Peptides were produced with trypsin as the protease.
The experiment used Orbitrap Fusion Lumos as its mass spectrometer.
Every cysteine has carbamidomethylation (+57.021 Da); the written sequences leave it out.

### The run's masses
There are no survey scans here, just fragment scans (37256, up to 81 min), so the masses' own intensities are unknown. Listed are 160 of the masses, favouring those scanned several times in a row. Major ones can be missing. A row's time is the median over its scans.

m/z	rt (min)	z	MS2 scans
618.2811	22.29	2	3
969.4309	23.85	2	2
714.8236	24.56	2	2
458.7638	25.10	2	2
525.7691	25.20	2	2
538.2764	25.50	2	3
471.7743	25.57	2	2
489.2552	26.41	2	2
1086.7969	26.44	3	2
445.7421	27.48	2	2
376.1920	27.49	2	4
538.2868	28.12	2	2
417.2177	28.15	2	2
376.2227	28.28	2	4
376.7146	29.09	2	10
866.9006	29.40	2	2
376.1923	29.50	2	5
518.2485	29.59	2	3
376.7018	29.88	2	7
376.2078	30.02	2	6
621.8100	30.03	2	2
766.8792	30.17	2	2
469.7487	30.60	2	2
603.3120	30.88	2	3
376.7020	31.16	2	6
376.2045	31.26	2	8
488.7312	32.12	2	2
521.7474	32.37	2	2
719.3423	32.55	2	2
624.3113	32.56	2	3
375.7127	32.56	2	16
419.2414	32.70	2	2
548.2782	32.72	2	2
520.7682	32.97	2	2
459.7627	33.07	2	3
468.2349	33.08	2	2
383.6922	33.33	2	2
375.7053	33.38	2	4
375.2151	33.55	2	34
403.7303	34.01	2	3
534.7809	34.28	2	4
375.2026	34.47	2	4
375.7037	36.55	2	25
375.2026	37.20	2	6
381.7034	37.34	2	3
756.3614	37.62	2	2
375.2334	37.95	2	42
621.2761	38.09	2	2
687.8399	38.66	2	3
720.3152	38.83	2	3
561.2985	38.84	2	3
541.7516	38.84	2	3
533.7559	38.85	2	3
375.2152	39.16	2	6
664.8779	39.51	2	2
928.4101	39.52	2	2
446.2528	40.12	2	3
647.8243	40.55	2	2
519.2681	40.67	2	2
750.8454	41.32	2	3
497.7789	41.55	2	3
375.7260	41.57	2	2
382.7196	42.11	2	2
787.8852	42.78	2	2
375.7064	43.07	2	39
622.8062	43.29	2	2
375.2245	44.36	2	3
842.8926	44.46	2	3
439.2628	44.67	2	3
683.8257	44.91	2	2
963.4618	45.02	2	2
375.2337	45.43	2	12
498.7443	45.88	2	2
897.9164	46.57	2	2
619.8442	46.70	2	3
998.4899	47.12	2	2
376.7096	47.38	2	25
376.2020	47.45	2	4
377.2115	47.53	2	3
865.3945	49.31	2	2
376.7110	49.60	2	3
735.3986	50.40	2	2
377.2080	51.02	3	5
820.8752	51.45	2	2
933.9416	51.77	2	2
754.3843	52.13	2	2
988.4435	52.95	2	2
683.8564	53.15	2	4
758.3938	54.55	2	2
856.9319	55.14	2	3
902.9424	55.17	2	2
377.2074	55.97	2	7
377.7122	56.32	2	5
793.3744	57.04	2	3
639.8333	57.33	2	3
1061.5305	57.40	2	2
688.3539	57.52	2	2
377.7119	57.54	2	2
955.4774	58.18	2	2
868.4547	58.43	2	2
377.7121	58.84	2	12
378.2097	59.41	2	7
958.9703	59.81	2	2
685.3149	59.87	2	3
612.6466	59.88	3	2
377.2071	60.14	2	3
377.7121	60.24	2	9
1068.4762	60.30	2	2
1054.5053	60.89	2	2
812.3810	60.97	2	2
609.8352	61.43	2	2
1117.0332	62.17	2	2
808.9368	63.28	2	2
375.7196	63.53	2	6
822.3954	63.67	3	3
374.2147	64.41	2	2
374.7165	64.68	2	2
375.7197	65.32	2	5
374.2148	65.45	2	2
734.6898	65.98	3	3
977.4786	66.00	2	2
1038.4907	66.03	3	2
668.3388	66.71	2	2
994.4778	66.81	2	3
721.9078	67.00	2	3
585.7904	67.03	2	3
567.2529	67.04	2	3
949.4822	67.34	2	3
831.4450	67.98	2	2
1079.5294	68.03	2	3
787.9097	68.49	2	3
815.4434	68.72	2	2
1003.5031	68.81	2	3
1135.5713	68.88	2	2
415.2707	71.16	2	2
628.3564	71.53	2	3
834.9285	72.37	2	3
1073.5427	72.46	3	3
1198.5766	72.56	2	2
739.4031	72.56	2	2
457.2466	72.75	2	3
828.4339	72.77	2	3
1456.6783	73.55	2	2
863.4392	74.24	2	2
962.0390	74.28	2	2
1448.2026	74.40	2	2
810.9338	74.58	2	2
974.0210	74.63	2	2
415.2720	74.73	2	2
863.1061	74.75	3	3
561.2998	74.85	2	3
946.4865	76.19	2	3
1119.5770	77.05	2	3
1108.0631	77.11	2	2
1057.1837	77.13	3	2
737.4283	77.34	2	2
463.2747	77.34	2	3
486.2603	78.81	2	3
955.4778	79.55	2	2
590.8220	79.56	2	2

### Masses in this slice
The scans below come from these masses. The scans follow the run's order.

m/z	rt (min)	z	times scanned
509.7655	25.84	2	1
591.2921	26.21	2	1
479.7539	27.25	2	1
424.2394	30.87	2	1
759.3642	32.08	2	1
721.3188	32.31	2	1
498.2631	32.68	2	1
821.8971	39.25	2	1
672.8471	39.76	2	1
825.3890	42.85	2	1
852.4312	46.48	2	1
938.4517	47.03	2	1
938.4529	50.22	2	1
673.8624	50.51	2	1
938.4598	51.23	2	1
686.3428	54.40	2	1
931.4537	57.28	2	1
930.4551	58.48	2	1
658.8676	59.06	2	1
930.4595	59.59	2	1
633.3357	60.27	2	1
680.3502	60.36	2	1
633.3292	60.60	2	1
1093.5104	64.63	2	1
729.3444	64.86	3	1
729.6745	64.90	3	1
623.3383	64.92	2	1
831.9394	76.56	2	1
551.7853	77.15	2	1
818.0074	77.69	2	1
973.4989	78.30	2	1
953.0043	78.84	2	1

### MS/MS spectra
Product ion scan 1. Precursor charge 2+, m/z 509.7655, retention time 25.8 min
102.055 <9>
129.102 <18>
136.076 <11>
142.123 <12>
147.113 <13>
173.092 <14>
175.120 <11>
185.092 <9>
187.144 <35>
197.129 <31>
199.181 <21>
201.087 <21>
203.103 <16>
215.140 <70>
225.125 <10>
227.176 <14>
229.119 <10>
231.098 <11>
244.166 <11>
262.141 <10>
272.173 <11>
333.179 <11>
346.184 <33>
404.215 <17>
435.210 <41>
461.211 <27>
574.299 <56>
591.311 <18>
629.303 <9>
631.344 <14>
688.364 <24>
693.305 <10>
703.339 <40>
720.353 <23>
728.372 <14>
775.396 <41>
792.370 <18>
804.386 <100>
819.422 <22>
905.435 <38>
Candidate: LTTELN(deam)NGR
Estimated probability: 95%
Not ruled out: none close
Fragment assignments:
m/z 175.120: y1 +R
m/z 346.184: y3 +NG
m/z 461.211: y4 +N(deam)
m/z 574.299: y5 +L
m/z 703.339: y6 +E
m/z 804.386: y7 +T
m/z 905.435: y8 +T
m/z 215.140: b2 +LT
m/z 197.129: b2-H2O
m/z 187.144: a2
m/z 185.092: int(TT-H2O)
m/z 203.103: int(TT)
m/z 229.119: int(LN(deam))
m/z 231.098: int(TE)
m/z 102.055: imm. E

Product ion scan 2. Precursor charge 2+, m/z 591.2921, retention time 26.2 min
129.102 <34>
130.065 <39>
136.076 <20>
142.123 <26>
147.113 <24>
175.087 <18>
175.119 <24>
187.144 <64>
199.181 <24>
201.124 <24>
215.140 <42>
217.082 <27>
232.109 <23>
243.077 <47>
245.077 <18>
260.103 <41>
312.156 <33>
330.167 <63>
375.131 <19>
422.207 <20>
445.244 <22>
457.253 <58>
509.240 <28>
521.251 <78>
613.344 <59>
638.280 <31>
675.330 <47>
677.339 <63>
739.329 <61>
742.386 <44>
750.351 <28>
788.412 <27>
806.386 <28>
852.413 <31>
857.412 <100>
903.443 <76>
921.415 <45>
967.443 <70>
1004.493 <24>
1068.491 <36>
Candidate: LTDLTESGAM(ox)K
Estimated probability: 99%
Not ruled out: none close
Fragment assignments:
m/z 147.113: y1 +K
m/z 422.207: y4 +GAM(ox)
m/z 509.240: y5 +S
m/z 638.280: y6 +E
m/z 739.329: y7 +T
m/z 852.413: y8 +L
m/z 967.443: y9 +D
m/z 1068.491: y10 +T
m/z 215.140: b2 +LT
m/z 330.167: b3 +D
m/z 129.102: y1-H2O
m/z 445.244: y5-CH4SO
m/z 675.330: y7-CH4SO
m/z 788.412: y8-CH4SO
m/z 903.443: y9-CH4SO
m/z 1004.493: y10-CH4SO
m/z 312.156: b3-H2O
m/z 187.144: a2

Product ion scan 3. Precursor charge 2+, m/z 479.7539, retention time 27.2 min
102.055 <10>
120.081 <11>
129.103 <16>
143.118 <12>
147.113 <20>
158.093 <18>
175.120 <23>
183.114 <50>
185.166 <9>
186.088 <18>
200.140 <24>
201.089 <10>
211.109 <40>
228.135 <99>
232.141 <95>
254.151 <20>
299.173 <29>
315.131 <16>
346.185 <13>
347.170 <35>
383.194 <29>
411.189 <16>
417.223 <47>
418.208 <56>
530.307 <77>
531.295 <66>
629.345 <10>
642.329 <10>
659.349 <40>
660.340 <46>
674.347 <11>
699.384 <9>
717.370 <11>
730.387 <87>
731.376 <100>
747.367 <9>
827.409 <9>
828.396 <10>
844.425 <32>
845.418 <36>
Candidate: LNAELAN(deam)GR
Estimated probability: 95%
Not ruled out: none close
Fragment assignments:
m/z 175.120: y1 +R
m/z 232.141: y2 +G
m/z 347.170: y3 +N(deam)
m/z 418.208: y4 +A
m/z 531.295: y5 +L
m/z 660.340: y6 +E
m/z 731.376: y7 +A
m/z 845.418: y8 +N
m/z 228.135: b2 +LN
m/z 299.173: b3 +A
m/z 158.093: y1-NH3
m/z 642.329: y6-H2O
m/z 827.409: y8-H2O
m/z 828.396: y8-NH3
m/z 211.109: b2-NH3
m/z 411.189: b4-NH3
m/z 200.140: a2
m/z 186.088: int(NA)
m/z 201.089: int(AE)
m/z 315.131: int(NAE)
m/z 102.055: imm. E

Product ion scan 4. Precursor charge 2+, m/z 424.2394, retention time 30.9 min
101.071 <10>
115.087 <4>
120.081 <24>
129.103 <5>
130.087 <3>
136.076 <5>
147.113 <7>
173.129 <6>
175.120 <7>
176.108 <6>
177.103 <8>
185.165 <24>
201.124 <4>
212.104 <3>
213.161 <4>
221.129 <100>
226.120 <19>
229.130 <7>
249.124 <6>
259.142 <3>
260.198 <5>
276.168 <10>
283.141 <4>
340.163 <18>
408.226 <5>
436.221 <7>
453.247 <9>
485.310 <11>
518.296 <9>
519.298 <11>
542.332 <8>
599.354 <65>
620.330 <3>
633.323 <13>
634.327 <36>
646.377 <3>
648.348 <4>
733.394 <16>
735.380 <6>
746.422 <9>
Candidate: TFGGPQIK
Estimated probability: 99%
Not ruled out: none close
Fragment assignments:
m/z 147.113: y1 +K
m/z 260.198: y2 +I
m/z 485.310: y4 +PQ
m/z 542.332: y5 +G
m/z 599.354: y6 +G
m/z 746.422: y7 +F
m/z 249.124: b2 +TF
m/z 129.103: y1-H2O
m/z 130.087: y1-NH3
m/z 221.129: a2
m/z 212.104: int(GGP)
m/z 226.120: int(PQ)
m/z 283.141: int(GPQ)
m/z 340.163: int(GGPQ)
m/z 101.071: imm. Q
m/z 120.081: imm. F

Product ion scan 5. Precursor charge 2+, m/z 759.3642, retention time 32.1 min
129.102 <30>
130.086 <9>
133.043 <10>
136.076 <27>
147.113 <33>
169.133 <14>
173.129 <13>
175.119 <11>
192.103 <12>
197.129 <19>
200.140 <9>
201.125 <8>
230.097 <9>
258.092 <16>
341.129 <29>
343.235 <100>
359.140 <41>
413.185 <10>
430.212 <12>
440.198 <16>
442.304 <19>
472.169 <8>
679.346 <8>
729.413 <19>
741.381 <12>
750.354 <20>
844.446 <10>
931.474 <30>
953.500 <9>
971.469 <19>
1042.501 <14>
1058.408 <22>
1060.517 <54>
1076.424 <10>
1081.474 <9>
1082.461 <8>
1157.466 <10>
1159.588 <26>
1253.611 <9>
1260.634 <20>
Candidate: CPTVESN(deam)GTEVPVK
Estimated probability: 99%
Not ruled out: none close
Fragment assignments:
m/z 147.113: y1 +K
m/z 343.235: y3 +PV
m/z 442.304: y4 +V
m/z 729.413: y7 +GTE
m/z 844.446: y8 +N(deam)
m/z 931.474: y9 +S
m/z 1060.517: y10 +E
m/z 1159.588: y11 +V
m/z 1260.634: y12 +T
m/z 679.346: y13++ +P
m/z 258.092: b2 +CP
m/z 359.140: b3 +T
m/z 1076.424: b10
m/z 129.102: y1-H2O
m/z 130.086: y1-NH3
m/z 1042.501: y10-H2O
m/z 341.129: b3-H2O
m/z 440.198: b4-H2O
m/z 1058.408: b10-H2O
m/z 133.043: a1
m/z 230.097: a2
m/z 750.354: precursor-H2O++
m/z 169.133: int(VP-CO)
m/z 173.129: int(TV-CO)
m/z 197.129: int(VP)
m/z 201.125: int(TV)

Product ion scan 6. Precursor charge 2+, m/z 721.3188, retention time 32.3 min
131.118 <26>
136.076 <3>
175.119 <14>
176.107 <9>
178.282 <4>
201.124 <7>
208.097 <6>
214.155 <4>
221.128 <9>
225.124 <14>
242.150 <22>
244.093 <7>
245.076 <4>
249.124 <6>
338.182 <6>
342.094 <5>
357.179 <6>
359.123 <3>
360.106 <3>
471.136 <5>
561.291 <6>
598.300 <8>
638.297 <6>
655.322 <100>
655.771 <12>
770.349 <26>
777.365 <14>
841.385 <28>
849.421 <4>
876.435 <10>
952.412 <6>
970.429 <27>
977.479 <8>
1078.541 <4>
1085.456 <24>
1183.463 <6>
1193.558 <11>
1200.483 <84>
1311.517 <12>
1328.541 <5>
Candidate: LQDDEADGPYYR
Estimated probability: 99%
Not ruled out: none close
Fragment assignments:
m/z 175.119: y1 +R
m/z 338.182: y2 +Y
m/z 598.300: y4 +PY
m/z 655.322: y5 +G
m/z 770.349: y6 +D
m/z 841.385: y7 +A
m/z 970.429: y8 +E
m/z 1085.456: y9 +D
m/z 1200.483: y10 +D
m/z 1328.541: y11 +Q
m/z 242.150: b2 +LQ
m/z 357.179: b3 +D
m/z 638.297: y5-NH3
m/z 952.412: y8-H2O
m/z 1183.463: y10-NH3
m/z 1311.517: y11-NH3
m/z 655.771: y11-H2O++
m/z 225.124: b2-NH3
m/z 214.155: a2
m/z 244.093: int(QD)
m/z 245.076: int(DE)
m/z 342.094: int(DDE-H2O)
m/z 359.123: int(QDD)
m/z 360.106: int(DDE)
m/z 136.076: imm. Y

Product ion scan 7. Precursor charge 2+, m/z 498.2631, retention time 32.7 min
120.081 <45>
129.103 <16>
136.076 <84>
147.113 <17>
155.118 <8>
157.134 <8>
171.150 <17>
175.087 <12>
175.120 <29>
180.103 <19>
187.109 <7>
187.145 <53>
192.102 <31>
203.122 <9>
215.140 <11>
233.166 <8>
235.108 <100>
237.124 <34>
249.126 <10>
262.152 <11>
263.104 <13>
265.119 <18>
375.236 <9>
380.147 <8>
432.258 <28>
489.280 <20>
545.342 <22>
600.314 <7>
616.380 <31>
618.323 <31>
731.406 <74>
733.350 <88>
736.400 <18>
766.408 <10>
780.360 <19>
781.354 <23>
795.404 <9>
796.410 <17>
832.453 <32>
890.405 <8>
Candidate: YTDAISAVR
Estimated probability: 99%
Not ruled out: none close
Fragment assignments:
m/z 175.120: y1 +R
m/z 432.258: y4 +SAV
m/z 545.342: y5 +I
m/z 616.380: y6 +A
m/z 731.406: y7 +D
m/z 832.453: y8 +T
m/z 265.119: b2 +YT
m/z 380.147: b3 +D
m/z 237.124: a2
m/z 136.076: imm. Y

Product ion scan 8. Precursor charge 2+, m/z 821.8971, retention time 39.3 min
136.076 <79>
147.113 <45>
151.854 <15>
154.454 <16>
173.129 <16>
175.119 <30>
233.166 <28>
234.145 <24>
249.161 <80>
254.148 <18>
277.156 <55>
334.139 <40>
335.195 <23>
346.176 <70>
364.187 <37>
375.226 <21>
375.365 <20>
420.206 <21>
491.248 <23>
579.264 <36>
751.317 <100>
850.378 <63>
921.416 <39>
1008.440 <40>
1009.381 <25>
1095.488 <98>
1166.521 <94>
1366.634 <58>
Candidate: LYSIASSAVGDDETSK
Estimated probability: 99%
Not ruled out: none close
Fragment assignments:
m/z 147.113: y1 +K
m/z 234.145: y2 +S
m/z 335.195: y3 +T
m/z 579.264: y5 +DE
m/z 751.317: y7 +GD
m/z 850.378: y8 +V
m/z 921.416: y9 +A
m/z 1008.440: y10 +S
m/z 1095.488: y11 +S
m/z 1166.521: y12 +A
m/z 1366.634: y14 +SI
m/z 277.156: b2 +LY
m/z 364.187: b3 +S
m/z 346.176: b3-H2O
m/z 249.161: a2
m/z 136.076: imm. Y

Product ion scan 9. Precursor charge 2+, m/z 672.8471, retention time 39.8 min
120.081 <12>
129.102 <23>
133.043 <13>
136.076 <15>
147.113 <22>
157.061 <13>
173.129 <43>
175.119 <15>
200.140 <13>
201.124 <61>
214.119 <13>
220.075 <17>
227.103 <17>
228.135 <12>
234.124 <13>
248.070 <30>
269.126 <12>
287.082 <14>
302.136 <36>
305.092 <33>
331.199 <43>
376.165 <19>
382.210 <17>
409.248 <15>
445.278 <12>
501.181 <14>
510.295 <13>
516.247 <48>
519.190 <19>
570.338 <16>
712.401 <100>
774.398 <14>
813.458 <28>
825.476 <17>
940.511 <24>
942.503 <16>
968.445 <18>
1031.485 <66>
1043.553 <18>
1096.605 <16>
Candidate: SLLPCQDTPSVK
Estimated probability: 90%
Not ruled out: none close
Fragment assignments:
m/z 147.113: y1 +K
m/z 774.398: y7
m/z 1031.485: y9 +PC
m/z 516.247: y9++
m/z 201.124: b2 +SL
m/z 129.102: y1-H2O
m/z 173.129: a2
m/z 501.181: int(PCQD)
m/z 133.043: imm. C(cam)

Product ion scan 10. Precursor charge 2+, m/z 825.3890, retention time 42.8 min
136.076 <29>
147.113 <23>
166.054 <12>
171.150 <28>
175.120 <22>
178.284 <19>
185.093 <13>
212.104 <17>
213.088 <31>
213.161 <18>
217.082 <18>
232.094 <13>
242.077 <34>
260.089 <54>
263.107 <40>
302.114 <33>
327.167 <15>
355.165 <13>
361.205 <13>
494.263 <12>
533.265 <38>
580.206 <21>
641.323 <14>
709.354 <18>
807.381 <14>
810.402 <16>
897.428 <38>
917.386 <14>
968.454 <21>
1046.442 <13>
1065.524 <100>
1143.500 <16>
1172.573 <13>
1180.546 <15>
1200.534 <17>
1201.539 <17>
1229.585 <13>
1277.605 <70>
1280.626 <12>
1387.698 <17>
Candidate: DGSLPDPASTTNAEFK
Estimated probability: 99%
Not ruled out: none close
Fragment assignments:
m/z 147.113: y1 +K
m/z 494.263: y4 +AEF
m/z 709.354: y6 +TN
m/z 810.402: y7 +T
m/z 897.428: y8 +S
m/z 1065.524: y10 +PA
m/z 533.265: y10++
m/z 1180.546: y11 +D
m/z 1277.605: y12 +P
m/z 260.089: b3 +DGS
m/z 242.077: b3-H2O
m/z 355.165: b4-H2O
m/z 232.094: a3
m/z 185.093: int(PD-CO)
m/z 213.088: int(PD)

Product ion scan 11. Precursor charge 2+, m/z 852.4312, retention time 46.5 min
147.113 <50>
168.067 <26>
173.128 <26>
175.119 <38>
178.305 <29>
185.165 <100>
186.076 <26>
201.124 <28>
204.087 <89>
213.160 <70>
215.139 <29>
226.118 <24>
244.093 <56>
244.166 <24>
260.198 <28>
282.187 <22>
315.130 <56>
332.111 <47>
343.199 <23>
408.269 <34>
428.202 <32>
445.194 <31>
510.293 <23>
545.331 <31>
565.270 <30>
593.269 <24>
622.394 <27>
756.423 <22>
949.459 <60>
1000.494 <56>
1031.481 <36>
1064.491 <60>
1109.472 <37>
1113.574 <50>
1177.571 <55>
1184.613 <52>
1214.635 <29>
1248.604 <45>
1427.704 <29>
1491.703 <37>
Candidate: VLDQALDEM(ox)QGDLIK
Estimated probability: 99%
Not ruled out: none close
Fragment assignments:
m/z 147.113: y1 +K
m/z 260.198: y2 +I
m/z 545.331: y5 +GDL
m/z 949.459: y8 +EM(ox)Q
m/z 1064.491: y9 +D
m/z 1177.571: y10 +L
m/z 1248.604: y11 +A
m/z 1491.703: y13 +DQ
m/z 213.160: b2 +VL
m/z 1031.481: b9
m/z 756.423: y7-CH4SO
m/z 1000.494: y9-CH4SO
m/z 1113.574: y10-CH4SO
m/z 1184.613: y11-CH4SO
m/z 1427.704: y13-CH4SO
m/z 185.165: a2
m/z 315.130: int(DQA)

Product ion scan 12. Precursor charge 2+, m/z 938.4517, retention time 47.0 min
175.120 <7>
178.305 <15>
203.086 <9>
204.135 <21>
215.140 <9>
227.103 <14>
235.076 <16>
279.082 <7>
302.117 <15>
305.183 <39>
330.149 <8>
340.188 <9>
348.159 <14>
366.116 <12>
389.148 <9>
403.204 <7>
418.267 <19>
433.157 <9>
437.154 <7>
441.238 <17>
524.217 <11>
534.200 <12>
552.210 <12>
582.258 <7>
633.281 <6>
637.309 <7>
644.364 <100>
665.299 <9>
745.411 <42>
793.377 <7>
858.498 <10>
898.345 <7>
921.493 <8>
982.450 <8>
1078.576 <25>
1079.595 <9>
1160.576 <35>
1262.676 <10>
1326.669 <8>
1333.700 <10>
Candidate: ISM(ox)MATM(ox)GYITPEITGK
Estimated probability: 98%
Not ruled out: none close
Fragment assignments:
m/z 204.135: y2 +GK
m/z 305.183: y3 +T
m/z 418.267: y4 +I
m/z 644.364: y6 +PE
m/z 745.411: y7 +T
m/z 858.498: y8 +I
m/z 1078.576: y10 +GY
m/z 1326.669: y12 +TM(ox)
m/z 348.159: b3 +ISM(ox)
m/z 1333.700: y13-CH4SO
m/z 330.149: b3-H2O
m/z 633.281: b6-H2O
m/z 203.086: int(MA)
m/z 215.140: int(IT)
m/z 227.103: int(PE)
m/z 235.076: int(SM(ox))
m/z 279.082: int(M(ox)M)
m/z 340.188: int(PEI)
m/z 366.116: int(SM(ox)M)
m/z 437.154: int(SM(ox)MA)
m/z 441.238: int(ITPE)

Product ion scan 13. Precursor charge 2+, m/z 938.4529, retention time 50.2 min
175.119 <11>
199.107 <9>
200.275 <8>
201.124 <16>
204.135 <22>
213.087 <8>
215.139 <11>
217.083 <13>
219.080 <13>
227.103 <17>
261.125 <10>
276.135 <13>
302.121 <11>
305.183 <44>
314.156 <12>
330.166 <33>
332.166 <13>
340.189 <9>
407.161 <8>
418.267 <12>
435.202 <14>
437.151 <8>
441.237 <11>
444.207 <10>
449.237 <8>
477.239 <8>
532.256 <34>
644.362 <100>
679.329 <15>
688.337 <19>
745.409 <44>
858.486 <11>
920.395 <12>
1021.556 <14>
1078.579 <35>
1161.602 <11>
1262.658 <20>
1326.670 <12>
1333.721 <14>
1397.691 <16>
Same precursor as scan 12, but 3 min later. A modification may sit on another residue here, which would move the fragments between the two sites. Recurring here: that scan's y2, y3, y4, y6, y7, y8, y10 and y12.
Candidate: ISMM(ox)ATM(ox)GYITPEITGK
Estimated probability: 98%
Not ruled out: none close
Fragment assignments:
m/z 204.135: y2 +GK
m/z 305.183: y3 +T
m/z 418.267: y4 +I
m/z 644.362: y6 +PE
m/z 745.409: y7 +T
m/z 858.486: y8 +I
m/z 1021.556: y9 +Y
m/z 1078.579: y10 +G
m/z 1326.670: y12 +TM(ox)
m/z 1397.691: y13 +A
m/z 201.124: b2 +IS
m/z 332.166: b3 +M
m/z 1262.658: y12-CH4SO
m/z 314.156: b3-H2O
m/z 199.107: int(TP)
m/z 215.139: int(IT)
m/z 219.080: int(SM)
m/z 227.103: int(PE)
m/z 340.189: int(PEI)
m/z 437.151: int(SMM(ox)A)
m/z 441.237: int(ITPE)

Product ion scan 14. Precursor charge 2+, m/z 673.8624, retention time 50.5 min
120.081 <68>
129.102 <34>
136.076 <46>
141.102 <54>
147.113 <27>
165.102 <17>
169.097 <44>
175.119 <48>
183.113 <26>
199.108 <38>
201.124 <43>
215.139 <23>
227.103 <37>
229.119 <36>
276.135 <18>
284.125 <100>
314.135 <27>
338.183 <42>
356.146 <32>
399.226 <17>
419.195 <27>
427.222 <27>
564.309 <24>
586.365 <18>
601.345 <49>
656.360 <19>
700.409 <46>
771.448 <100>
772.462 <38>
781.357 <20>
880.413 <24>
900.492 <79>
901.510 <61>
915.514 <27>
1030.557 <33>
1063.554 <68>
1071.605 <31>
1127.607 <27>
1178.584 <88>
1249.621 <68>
Candidate: FAPEEVSAQVLR isolated at M+1
Estimated probability: 99%
Not ruled out: none close
Fragment assignments:
m/z 175.119: y1 +R
m/z 586.365: y5
m/z 772.462: y7 +VS
m/z 901.510: y8 +E
m/z 1030.557: y9 +E
m/z 1127.607: y10 +P
m/z 564.309: y10++
m/z 656.360: y6-NH3
m/z 356.146: int(PEE)
m/z 120.081: imm. F

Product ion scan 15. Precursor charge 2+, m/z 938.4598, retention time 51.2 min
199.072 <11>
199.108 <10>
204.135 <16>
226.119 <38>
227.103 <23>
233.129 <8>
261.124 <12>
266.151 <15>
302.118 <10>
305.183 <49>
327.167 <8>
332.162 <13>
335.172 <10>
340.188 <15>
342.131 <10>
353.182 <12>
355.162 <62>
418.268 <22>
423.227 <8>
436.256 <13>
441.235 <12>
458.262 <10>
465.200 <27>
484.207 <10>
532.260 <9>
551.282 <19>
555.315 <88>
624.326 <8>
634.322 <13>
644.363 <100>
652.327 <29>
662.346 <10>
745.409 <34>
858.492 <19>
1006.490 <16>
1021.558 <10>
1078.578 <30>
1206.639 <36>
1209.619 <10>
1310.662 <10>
Same precursor as scan 13. A modification may sit on another residue here, which would move the fragments between the two sites. The peaks in common include scan 13's y2, y3, y4, y6, y7, y8, y9 and y10.
Candidate: ISM(ox)M(ox)ATMGYITPEITGK
Estimated probability: 85%
Not ruled out: ISMM(ox)ATM(ox)GYITPEITGK 5%
Too few site-determining ions to place the modification firmly.
Fragment assignments for the first candidate:
m/z 204.135: y2 +GK
m/z 305.183: y3 +T
m/z 418.268: y4 +I
m/z 644.363: y6 +PE
m/z 745.409: y7 +T
m/z 858.492: y8 +I
m/z 1021.558: y9 +Y
m/z 1078.578: y10 +G
m/z 1209.619: y11 +M
m/z 1310.662: y12 +T
m/z 340.188: int(PEI)
m/z 441.235: int(ITPE)

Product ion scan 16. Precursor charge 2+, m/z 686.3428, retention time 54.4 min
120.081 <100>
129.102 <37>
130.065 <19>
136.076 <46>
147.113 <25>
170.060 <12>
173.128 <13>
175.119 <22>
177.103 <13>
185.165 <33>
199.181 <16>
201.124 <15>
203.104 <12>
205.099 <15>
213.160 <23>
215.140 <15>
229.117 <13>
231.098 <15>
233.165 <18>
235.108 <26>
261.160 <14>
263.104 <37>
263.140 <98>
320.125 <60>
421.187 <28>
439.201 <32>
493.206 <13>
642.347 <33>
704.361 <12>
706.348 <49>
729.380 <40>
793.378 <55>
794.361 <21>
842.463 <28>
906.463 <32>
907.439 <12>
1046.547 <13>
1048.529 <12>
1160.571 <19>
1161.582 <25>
Candidate: FPGYLSPSM(ox)DLK isolated at M+1
Estimated probability: 75%
Not ruled out: none close
Fragment assignments:
m/z 147.113: y1 +K
m/z 706.348: y6
m/z 793.378: y7 +S
m/z 906.463: y8 +L
m/z 129.102: y1-H2O
m/z 642.347: y6-CH4SO
m/z 729.380: y7-CH4SO
m/z 842.463: y8-CH4SO
m/z 120.081: imm. F
m/z 136.076: imm. Y

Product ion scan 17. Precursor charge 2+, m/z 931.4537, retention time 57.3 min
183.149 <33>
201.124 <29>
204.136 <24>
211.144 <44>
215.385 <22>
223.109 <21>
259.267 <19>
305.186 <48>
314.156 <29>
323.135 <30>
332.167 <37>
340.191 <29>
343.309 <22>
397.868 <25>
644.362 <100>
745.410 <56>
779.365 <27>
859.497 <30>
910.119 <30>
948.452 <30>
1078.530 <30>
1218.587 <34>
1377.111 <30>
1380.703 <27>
Candidate: ISMMATM(ox)GYITPEITGK isolated at M+2
Estimated probability: 85%
Not ruled out: none close
Fragment assignments:
m/z 204.136: y2 +GK
m/z 305.186: y3 +T
m/z 644.362: y6 +PEI
m/z 745.410: y7 +T
m/z 201.124: b2 +IS
m/z 332.167: b3 +M
m/z 1380.703: y13-NH3
m/z 314.156: b3-H2O
m/z 340.191: int(PEI)

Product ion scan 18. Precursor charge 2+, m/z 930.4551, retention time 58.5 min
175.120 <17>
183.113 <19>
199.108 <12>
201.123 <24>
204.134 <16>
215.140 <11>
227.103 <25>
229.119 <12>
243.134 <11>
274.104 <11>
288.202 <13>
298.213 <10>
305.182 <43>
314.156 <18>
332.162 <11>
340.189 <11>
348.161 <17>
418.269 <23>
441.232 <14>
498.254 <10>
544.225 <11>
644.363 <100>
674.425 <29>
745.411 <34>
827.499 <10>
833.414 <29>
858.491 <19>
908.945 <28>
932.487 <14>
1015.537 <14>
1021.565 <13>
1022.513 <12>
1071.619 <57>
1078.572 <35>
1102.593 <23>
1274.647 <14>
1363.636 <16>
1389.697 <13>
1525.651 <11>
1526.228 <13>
Compared with scan 12, this peptide measures about 15.99 Da lighter. Recurring here: scan 12's y2, y3, y4, y6, y7, y8 and y10. Moved by the same mass: that scan's b3 to 332.162.
Candidate: ISMMATM(ox)GYITPEITGK
Estimated probability: 90%
Not ruled out: ISMM(ox)ATMGYITPEITGK 10%
Too few site-determining ions to place the modification firmly.
Fragment assignments for the first candidate:
m/z 204.134: y2 +GK
m/z 305.182: y3 +T
m/z 418.269: y4 +I
m/z 644.363: y6 +PE
m/z 745.411: y7 +T
m/z 858.491: y8 +I
m/z 1021.565: y9 +Y
m/z 1078.572: y10 +G
m/z 201.123: b2 +IS
m/z 332.162: b3 +M
m/z 183.113: b2-H2O
m/z 314.156: b3-H2O
m/z 199.108: int(TP)
m/z 215.140: int(IT)
m/z 227.103: int(PE)
m/z 243.134: int(EI)
m/z 340.189: int(PEI)
m/z 441.232: int(ITPE)
m/z 498.254: int(PEITG)

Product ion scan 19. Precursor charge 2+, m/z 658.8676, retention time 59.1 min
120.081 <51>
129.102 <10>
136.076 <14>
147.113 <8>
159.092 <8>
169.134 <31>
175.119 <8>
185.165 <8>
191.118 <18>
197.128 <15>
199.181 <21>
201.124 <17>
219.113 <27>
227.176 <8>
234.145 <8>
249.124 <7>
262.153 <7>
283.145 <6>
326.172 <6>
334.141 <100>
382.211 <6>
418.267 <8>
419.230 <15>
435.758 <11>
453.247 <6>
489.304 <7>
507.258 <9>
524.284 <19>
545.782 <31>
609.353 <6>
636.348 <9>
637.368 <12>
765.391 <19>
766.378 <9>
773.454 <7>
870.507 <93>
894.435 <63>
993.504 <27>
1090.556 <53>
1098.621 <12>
Candidate: FADIPNGLAALSK
Estimated probability: 90%
Not ruled out: none close
Fragment assignments:
m/z 147.113: y1 +K
m/z 234.145: y2 +S
m/z 418.267: y4 +AL
m/z 489.304: y5 +A
m/z 773.454: y8 +NGL
m/z 870.507: y9 +P
m/z 435.758: y9++
m/z 1098.621: y11 +DI
m/z 219.113: b2 +FA
m/z 334.141: b3 +D
m/z 129.102: y1-H2O
m/z 191.118: a2
m/z 201.124: int(LS)
m/z 326.172: int(DIP)
m/z 382.211: int(IPNG)
m/z 453.247: int(PNGLA)
m/z 524.284: int(PNGLAA)
m/z 120.081: imm. F

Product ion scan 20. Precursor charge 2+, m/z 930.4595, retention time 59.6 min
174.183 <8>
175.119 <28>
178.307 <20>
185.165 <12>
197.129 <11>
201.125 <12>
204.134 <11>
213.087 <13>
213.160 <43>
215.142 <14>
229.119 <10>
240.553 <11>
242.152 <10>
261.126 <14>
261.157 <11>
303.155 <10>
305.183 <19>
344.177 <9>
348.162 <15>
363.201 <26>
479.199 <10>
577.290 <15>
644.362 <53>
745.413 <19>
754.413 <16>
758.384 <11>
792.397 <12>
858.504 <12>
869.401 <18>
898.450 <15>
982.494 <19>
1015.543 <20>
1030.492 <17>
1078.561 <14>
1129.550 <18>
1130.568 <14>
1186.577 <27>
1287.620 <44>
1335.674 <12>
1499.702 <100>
Same precursor as scan 18. A modification may sit on another residue here, which would move the fragments between the two sites. Shared peaks include scan 18's b2, y2, y3, y6, y7, y8 and y10.
Candidate: ISM(ox)MATMGYITPEITGK
Estimated probability: 75%
Not ruled out: ISMM(ox)ATMGYITPEITGK 20%; ISMMATM(ox)GYITPEITGK 5%
Too few site-determining ions to place the modification firmly.
Fragment assignments for the first candidate:
m/z 204.134: y2 +GK
m/z 305.183: y3 +T
m/z 644.362: y6 +PEI
m/z 745.413: y7 +T
m/z 858.504: y8 +I
m/z 1078.561: y10 +GY
m/z 201.125: b2 +IS
m/z 348.162: b3 +M(ox)
m/z 479.199: b4 +M
m/z 898.450: precursor-CH4SO++

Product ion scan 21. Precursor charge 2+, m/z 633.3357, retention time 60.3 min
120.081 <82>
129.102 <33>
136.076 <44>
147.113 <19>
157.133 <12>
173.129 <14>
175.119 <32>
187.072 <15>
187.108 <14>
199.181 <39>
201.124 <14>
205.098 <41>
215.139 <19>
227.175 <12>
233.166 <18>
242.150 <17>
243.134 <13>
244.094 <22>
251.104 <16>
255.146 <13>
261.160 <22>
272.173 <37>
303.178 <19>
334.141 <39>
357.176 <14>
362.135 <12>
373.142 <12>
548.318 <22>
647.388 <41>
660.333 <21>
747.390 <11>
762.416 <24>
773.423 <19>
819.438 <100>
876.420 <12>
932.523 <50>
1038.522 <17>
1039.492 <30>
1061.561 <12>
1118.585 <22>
Candidate: FGEIGDVYIPR
Estimated probability: 99%
Not ruled out: none close
Fragment assignments:
m/z 175.119: y1 +R
m/z 272.173: y2 +P
m/z 548.318: y4 +YI
m/z 647.388: y5 +V
m/z 762.416: y6 +D
m/z 819.438: y7 +G
m/z 932.523: y8 +I
m/z 1061.561: y9 +E
m/z 1118.585: y10 +G
m/z 205.098: b2 +FG
m/z 334.141: b3 +E
m/z 255.146: y2-NH3
m/z 187.072: int(GE)
m/z 215.139: int(EI-CO)
m/z 243.134: int(EI)
m/z 357.176: int(GEIG)
m/z 120.081: imm. F
m/z 136.076: imm. Y

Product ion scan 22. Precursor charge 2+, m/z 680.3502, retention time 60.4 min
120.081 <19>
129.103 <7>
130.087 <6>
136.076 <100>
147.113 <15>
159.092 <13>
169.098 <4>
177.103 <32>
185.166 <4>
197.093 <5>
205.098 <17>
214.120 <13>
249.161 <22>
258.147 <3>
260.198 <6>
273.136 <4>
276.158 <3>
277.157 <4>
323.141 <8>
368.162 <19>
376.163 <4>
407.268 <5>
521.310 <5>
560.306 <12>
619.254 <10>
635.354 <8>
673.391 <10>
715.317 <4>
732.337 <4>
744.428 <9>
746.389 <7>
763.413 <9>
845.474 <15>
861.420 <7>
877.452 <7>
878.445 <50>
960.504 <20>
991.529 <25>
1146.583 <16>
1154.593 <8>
Candidate: VNWDTALANVEK
Estimated probability: 99%
Not ruled out: none close
Fragment assignments:
m/z 147.113: y1 +K
m/z 276.158: y2 +E
m/z 560.306: y5 +ANV
m/z 673.391: y6 +L
m/z 744.428: y7 +A
m/z 845.474: y8 +T
m/z 960.504: y9 +D
m/z 1146.583: y10 +W
m/z 214.120: b2 +VN
m/z 129.103: y1-H2O
m/z 130.087: y1-NH3
m/z 258.147: y2-H2O
m/z 197.093: b2-NH3
m/z 159.092: imm. W

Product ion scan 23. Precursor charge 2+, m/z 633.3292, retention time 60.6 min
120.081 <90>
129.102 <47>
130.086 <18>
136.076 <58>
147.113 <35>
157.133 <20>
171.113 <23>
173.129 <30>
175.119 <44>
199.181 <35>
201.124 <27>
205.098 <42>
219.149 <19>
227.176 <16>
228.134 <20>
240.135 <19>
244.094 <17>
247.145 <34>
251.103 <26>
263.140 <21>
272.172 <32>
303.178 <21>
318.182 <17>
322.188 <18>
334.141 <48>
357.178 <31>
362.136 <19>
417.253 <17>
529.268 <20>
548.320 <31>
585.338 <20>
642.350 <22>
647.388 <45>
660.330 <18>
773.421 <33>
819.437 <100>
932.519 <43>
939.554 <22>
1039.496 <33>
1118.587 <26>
Same precursor as scan 21 and at about the same time. Recurring here: scan 21's b3, y1, y2, y4, y5, y7, y8 and y10.
Candidate: FGEIGDVYIPR
Estimated probability: 90%
Not ruled out: none close
Fragment assignments:
m/z 175.119: y1 +R
m/z 272.172: y2 +P
m/z 548.320: y4 +YI
m/z 647.388: y5 +V
m/z 819.437: y7 +GD
m/z 932.519: y8 +I
m/z 1118.587: y10 +GE
m/z 205.098: b2 +FG
m/z 334.141: b3 +E
m/z 171.113: int(IG)
m/z 263.140: int(VY)
m/z 357.178: int(GEIG)
m/z 120.081: imm. F
m/z 136.076: imm. Y

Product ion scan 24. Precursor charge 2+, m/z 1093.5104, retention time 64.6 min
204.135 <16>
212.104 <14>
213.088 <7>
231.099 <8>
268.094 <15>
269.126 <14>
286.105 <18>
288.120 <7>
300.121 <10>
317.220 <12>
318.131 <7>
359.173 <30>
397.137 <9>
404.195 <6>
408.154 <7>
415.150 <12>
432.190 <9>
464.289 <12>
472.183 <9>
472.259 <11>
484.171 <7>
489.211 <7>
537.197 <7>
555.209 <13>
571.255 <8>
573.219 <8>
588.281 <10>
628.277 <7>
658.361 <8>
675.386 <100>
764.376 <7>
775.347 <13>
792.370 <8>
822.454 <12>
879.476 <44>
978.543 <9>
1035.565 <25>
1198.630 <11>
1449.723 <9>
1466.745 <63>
Candidate: DSTESAEPGNYGVGFPNFLGK
Estimated probability: 99%
Not ruled out: none close
Fragment assignments:
m/z 204.135: y2 +GK
m/z 317.220: y3 +L
m/z 464.289: y4 +F
m/z 675.386: y6 +PN
m/z 822.454: y7 +F
m/z 879.476: y8 +G
m/z 978.543: y9 +V
m/z 1035.565: y10 +G
m/z 1198.630: y11 +Y
m/z 1466.745: y14 +PGN
m/z 658.361: y6-NH3
m/z 1449.723: y14-NH3
m/z 286.105: b3-H2O
m/z 415.150: b4-H2O
m/z 573.219: b6-H2O
m/z 212.104: int(PN)
m/z 213.088: int(TE-H2O)
m/z 231.099: int(TE)
m/z 269.126: int(PGN)
m/z 288.120: int(ESA)
m/z 300.121: int(STE-H2O)
m/z 318.131: int(STE)
m/z 359.173: int(FPN)
m/z 432.190: int(PGNY)
m/z 472.259: int(PNFL)
m/z 489.211: int(PGNYG)
m/z 588.281: int(PGNYGV)

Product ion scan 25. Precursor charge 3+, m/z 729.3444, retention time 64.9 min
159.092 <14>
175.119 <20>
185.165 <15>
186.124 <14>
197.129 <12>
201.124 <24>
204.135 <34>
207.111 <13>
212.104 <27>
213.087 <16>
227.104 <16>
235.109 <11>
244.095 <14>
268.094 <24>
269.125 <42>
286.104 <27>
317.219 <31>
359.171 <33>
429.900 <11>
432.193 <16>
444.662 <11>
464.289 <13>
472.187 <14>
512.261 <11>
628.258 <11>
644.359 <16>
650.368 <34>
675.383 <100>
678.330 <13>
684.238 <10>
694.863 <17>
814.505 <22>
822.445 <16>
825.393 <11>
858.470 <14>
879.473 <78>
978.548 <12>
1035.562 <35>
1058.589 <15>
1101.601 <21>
Same neutral mass as scan 24, at another charge and at about the same time. Recurring here: scan 24's y2, y3, y4, y6, y7, y8, y9 and y10.
Candidate: DSTESAEPGNYGVGFPNFLGK
Estimated probability: 90%
Not ruled out: none close
Fragment assignments:
m/z 204.135: y2 +GK
m/z 317.219: y3 +L
m/z 464.289: y4 +F
m/z 675.383: y6 +PN
m/z 822.445: y7 +F
m/z 879.473: y8 +G
m/z 978.548: y9 +V
m/z 1035.562: y10 +G
m/z 186.124: y2-H2O
m/z 825.393: y16-NH3++
m/z 286.104: b3-H2O
m/z 212.104: int(PN)
m/z 227.104: int(EP)
m/z 269.125: int(PGN)
m/z 359.171: int(FPN)

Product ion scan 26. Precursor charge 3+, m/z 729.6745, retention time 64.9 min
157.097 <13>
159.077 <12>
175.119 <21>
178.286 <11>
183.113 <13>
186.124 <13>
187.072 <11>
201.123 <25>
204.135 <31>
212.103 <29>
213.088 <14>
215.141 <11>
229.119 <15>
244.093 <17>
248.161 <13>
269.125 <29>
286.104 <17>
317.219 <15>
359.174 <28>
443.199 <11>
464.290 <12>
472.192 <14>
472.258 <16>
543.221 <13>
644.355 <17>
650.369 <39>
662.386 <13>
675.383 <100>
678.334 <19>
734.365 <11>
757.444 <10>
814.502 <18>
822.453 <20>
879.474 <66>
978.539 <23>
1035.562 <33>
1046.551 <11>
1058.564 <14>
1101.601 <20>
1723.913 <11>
Relative to scan 25, this peptide measures about 0.99 Da heavier. Recurring here: that scan's y2, y3, y4, y6, y7, y8, y9 and y10.
Candidate: DSTESAEPGN(deam)YGVGFPNFLGK
Estimated probability: 75%
Not ruled out: DSTESAEPGNYGVGFPNFLGK isolated at M+1 15%
The extra dalton could be deamidation or an isotope peak.
Fragment assignments for the first candidate:
m/z 204.135: y2 +GK
m/z 317.219: y3 +L
m/z 464.290: y4 +F
m/z 675.383: y6 +PN
m/z 822.453: y7 +F
m/z 879.474: y8 +G
m/z 978.539: y9 +V
m/z 1035.562: y10 +G
m/z 734.365: y14++
m/z 186.124: y2-H2O
m/z 286.104: b3-H2O
m/z 359.174: int(FPN)
m/z 472.258: int(PNFL)

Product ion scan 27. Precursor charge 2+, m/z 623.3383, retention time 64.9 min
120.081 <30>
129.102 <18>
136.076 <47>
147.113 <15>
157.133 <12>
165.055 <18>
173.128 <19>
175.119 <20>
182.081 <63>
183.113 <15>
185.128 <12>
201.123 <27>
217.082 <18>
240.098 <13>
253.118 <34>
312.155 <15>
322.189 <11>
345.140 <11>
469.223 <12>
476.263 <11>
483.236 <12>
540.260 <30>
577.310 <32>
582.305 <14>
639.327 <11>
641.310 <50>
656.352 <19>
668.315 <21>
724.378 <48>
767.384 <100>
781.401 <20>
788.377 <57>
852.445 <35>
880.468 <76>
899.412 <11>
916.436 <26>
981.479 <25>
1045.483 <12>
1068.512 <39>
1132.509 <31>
Candidate: VPAAGWGQILAY
Estimated probability: 99%
Not ruled out: none close
Fragment assignments:
m/z 182.081: y1 +Y
m/z 253.118: y2 +A
m/z 582.305: b6
m/z 639.327: b7 +G
m/z 767.384: b8 +Q
m/z 880.468: b9 +I
m/z 483.236: int(PAAGW)
m/z 540.260: int(PAAGWG)
m/z 136.076: imm. Y

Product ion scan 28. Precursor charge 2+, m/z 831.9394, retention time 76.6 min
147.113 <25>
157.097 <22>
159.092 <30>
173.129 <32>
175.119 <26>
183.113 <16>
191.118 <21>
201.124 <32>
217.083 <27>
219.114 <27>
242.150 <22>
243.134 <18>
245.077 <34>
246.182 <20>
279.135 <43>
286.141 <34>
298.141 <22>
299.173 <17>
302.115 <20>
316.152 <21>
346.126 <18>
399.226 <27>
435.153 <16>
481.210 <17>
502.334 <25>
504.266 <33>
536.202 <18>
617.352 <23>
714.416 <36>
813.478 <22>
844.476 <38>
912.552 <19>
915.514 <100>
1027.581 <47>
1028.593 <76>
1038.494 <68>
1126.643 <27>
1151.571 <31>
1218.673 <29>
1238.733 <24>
Candidate: GVELILPVDFVCSSK
Estimated probability: 75%
Not ruled out: none close
Fragment assignments:
m/z 147.113: y1 +K
m/z 481.210: y4 +CSS
m/z 1038.494: y9
m/z 1151.571: y10 +L
m/z 157.097: b2 +GV
m/z 286.141: b3 +E
m/z 399.226: b4 +L

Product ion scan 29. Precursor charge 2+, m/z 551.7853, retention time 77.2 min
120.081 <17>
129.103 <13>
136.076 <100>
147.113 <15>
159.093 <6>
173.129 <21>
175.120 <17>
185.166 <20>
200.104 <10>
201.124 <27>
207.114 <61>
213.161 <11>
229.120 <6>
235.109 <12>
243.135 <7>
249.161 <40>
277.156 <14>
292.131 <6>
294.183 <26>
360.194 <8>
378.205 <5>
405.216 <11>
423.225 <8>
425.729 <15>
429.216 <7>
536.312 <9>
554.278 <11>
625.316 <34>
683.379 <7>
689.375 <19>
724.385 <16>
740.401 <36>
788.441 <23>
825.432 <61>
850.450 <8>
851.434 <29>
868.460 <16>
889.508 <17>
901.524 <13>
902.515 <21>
Candidate: AYQGFLEFK
Estimated probability: 99%
Not ruled out: none close
Fragment assignments:
m/z 147.113: y1 +K
m/z 294.183: y2 +F
m/z 423.225: y3 +E
m/z 536.312: y4 +L
m/z 683.379: y5 +F
m/z 740.401: y6 +G
m/z 868.460: y7 +Q
m/z 235.109: b2 +AY
m/z 129.103: y1-H2O
m/z 277.156: y2-NH3
m/z 405.216: y3-H2O
m/z 850.450: y7-H2O
m/z 851.434: y7-NH3
m/z 425.729: y7-H2O++
m/z 207.114: a2
m/z 243.135: int(LE)
m/z 292.131: int(YQ)
m/z 120.081: imm. F
m/z 136.076: imm. Y

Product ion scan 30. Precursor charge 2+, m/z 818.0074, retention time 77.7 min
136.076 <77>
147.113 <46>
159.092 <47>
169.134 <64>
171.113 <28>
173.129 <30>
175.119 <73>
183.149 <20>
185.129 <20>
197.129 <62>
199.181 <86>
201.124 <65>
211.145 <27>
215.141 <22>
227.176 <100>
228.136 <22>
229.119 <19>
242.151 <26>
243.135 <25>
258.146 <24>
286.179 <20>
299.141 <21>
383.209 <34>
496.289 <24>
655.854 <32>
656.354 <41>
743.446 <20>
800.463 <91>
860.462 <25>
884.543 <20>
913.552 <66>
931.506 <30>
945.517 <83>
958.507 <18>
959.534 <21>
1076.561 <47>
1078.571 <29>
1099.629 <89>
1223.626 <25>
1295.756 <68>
Candidate: LLLPVWLGNGLALQK
Estimated probability: 99%
Not ruled out: none close
Fragment assignments:
m/z 147.113: y1 +K
m/z 743.446: y7
m/z 800.463: y8 +G
m/z 913.552: y9 +L
m/z 1099.629: y10 +W
m/z 1295.756: y12 +PV
m/z 227.176: b2 +LL
m/z 258.146: y2-NH3
m/z 199.181: a2
m/z 242.151: int(GLA)
m/z 383.209: int(PVW)
m/z 496.289: int(LPVW)
m/z 159.092: imm. W

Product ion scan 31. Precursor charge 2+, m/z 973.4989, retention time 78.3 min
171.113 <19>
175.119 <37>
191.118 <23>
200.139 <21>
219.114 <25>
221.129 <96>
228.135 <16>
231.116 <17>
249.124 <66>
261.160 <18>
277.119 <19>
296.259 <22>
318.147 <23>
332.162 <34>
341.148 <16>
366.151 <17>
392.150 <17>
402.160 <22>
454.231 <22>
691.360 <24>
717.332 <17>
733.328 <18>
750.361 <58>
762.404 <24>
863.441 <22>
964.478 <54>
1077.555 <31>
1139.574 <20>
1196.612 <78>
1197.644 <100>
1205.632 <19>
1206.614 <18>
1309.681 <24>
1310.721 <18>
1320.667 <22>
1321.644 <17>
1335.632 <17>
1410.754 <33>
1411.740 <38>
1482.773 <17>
Candidate: VAM(ox)FATIGYILPEYWR
Estimated probability: 99%
Not ruled out: none close
Fragment assignments:
m/z 175.119: y1 +R
m/z 750.361: y5
m/z 863.441: y6 +L
m/z 1139.574: y8 +YI
m/z 1196.612: y9 +G
m/z 1309.681: y10 +I
m/z 1410.754: y11 +T
m/z 171.113: b2 +VA
m/z 318.147: b3 +M(ox)
m/z 733.328: y5-NH3
m/z 964.478: precursor-H2O++
m/z 366.151: int(AM(ox)F)

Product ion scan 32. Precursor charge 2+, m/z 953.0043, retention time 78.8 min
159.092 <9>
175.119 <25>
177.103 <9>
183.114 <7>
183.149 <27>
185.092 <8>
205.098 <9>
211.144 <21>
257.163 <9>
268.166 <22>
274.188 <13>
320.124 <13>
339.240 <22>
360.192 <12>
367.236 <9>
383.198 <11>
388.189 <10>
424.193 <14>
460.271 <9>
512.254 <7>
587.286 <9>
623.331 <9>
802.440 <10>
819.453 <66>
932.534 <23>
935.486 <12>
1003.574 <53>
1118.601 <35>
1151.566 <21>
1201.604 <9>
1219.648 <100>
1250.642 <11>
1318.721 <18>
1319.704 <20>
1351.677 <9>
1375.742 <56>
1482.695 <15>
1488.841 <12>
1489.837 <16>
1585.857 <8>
Candidate: GFDPLGVTDALPVYWVR
Estimated probability: 99%
Not ruled out: none close
Fragment assignments:
m/z 175.119: y1 +R
m/z 274.188: y2 +V
m/z 460.271: y3 +W
m/z 623.331: y4 +Y
m/z 819.453: y6 +PV
m/z 932.534: y7 +L
m/z 1003.574: y8 +A
m/z 1118.601: y9 +D
m/z 1219.648: y10 +T
m/z 1318.721: y11 +V
m/z 1375.742: y12 +G
m/z 205.098: b2 +GF
m/z 320.124: b3 +D
m/z 587.286: b6 +PLG
m/z 257.163: y2-NH3
m/z 512.254: b5-H2O
m/z 177.103: a2
m/z 183.149: int(PL-CO)
m/z 211.144: int(PL)
m/z 268.166: int(PLG)
m/z 360.192: int(PVY)
m/z 367.236: int(PLGV)
m/z 159.092: imm. W

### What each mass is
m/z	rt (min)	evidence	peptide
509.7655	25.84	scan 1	LTTELN(deam)NGR
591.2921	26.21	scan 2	LTDLTESGAM(ox)K
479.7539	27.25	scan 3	LNAELAN(deam)GR
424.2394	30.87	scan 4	TFGGPQIK
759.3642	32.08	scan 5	CPTVESN(deam)GTEVPVK
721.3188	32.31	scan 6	LQDDEADGPYYR
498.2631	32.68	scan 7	YTDAISAVR
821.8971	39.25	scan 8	LYSIASSAVGDDETSK
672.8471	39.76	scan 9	SLLPCQDTPSVK
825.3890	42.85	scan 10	DGSLPDPASTTNAEFK
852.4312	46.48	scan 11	VLDQALDEM(ox)QGDLIK
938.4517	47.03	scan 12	ISM(ox)MATM(ox)GYITPEITGK
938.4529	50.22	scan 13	ISMM(ox)ATM(ox)GYITPEITGK
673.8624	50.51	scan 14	FAPEEVSAQVLR isolated at M+1
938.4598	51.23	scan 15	ISM(ox)M(ox)ATMGYITPEITGK (site uncertain)
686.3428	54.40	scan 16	FPGYLSPSM(ox)DLK isolated at M+1 (uncertain)
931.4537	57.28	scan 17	ISMMATM(ox)GYITPEITGK isolated at M+2
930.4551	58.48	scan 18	ISMMATM(ox)GYITPEITGK (site uncertain)
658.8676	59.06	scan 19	FADIPNGLAALSK
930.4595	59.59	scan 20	ISM(ox)MATMGYITPEITGK (site uncertain)
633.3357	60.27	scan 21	FGEIGDVYIPR
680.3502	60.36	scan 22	VNWDTALANVEK
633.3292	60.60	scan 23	FGEIGDVYIPR
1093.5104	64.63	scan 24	DSTESAEPGNYGVGFPNFLGK
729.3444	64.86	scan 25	DSTESAEPGNYGVGFPNFLGK
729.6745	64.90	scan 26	DSTESAEPGN(deam)YGVGFPNFLGK (uncertain)
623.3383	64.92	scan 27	VPAAGWGQILAY
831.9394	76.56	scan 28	GVELILPVDFVCSSK (uncertain)
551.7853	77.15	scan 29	AYQGFLEFK
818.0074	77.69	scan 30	LLLPVWLGNGLALQK
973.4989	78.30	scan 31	VAM(ox)FATIGYILPEYWR
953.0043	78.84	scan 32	GFDPLGVTDALPVYWVR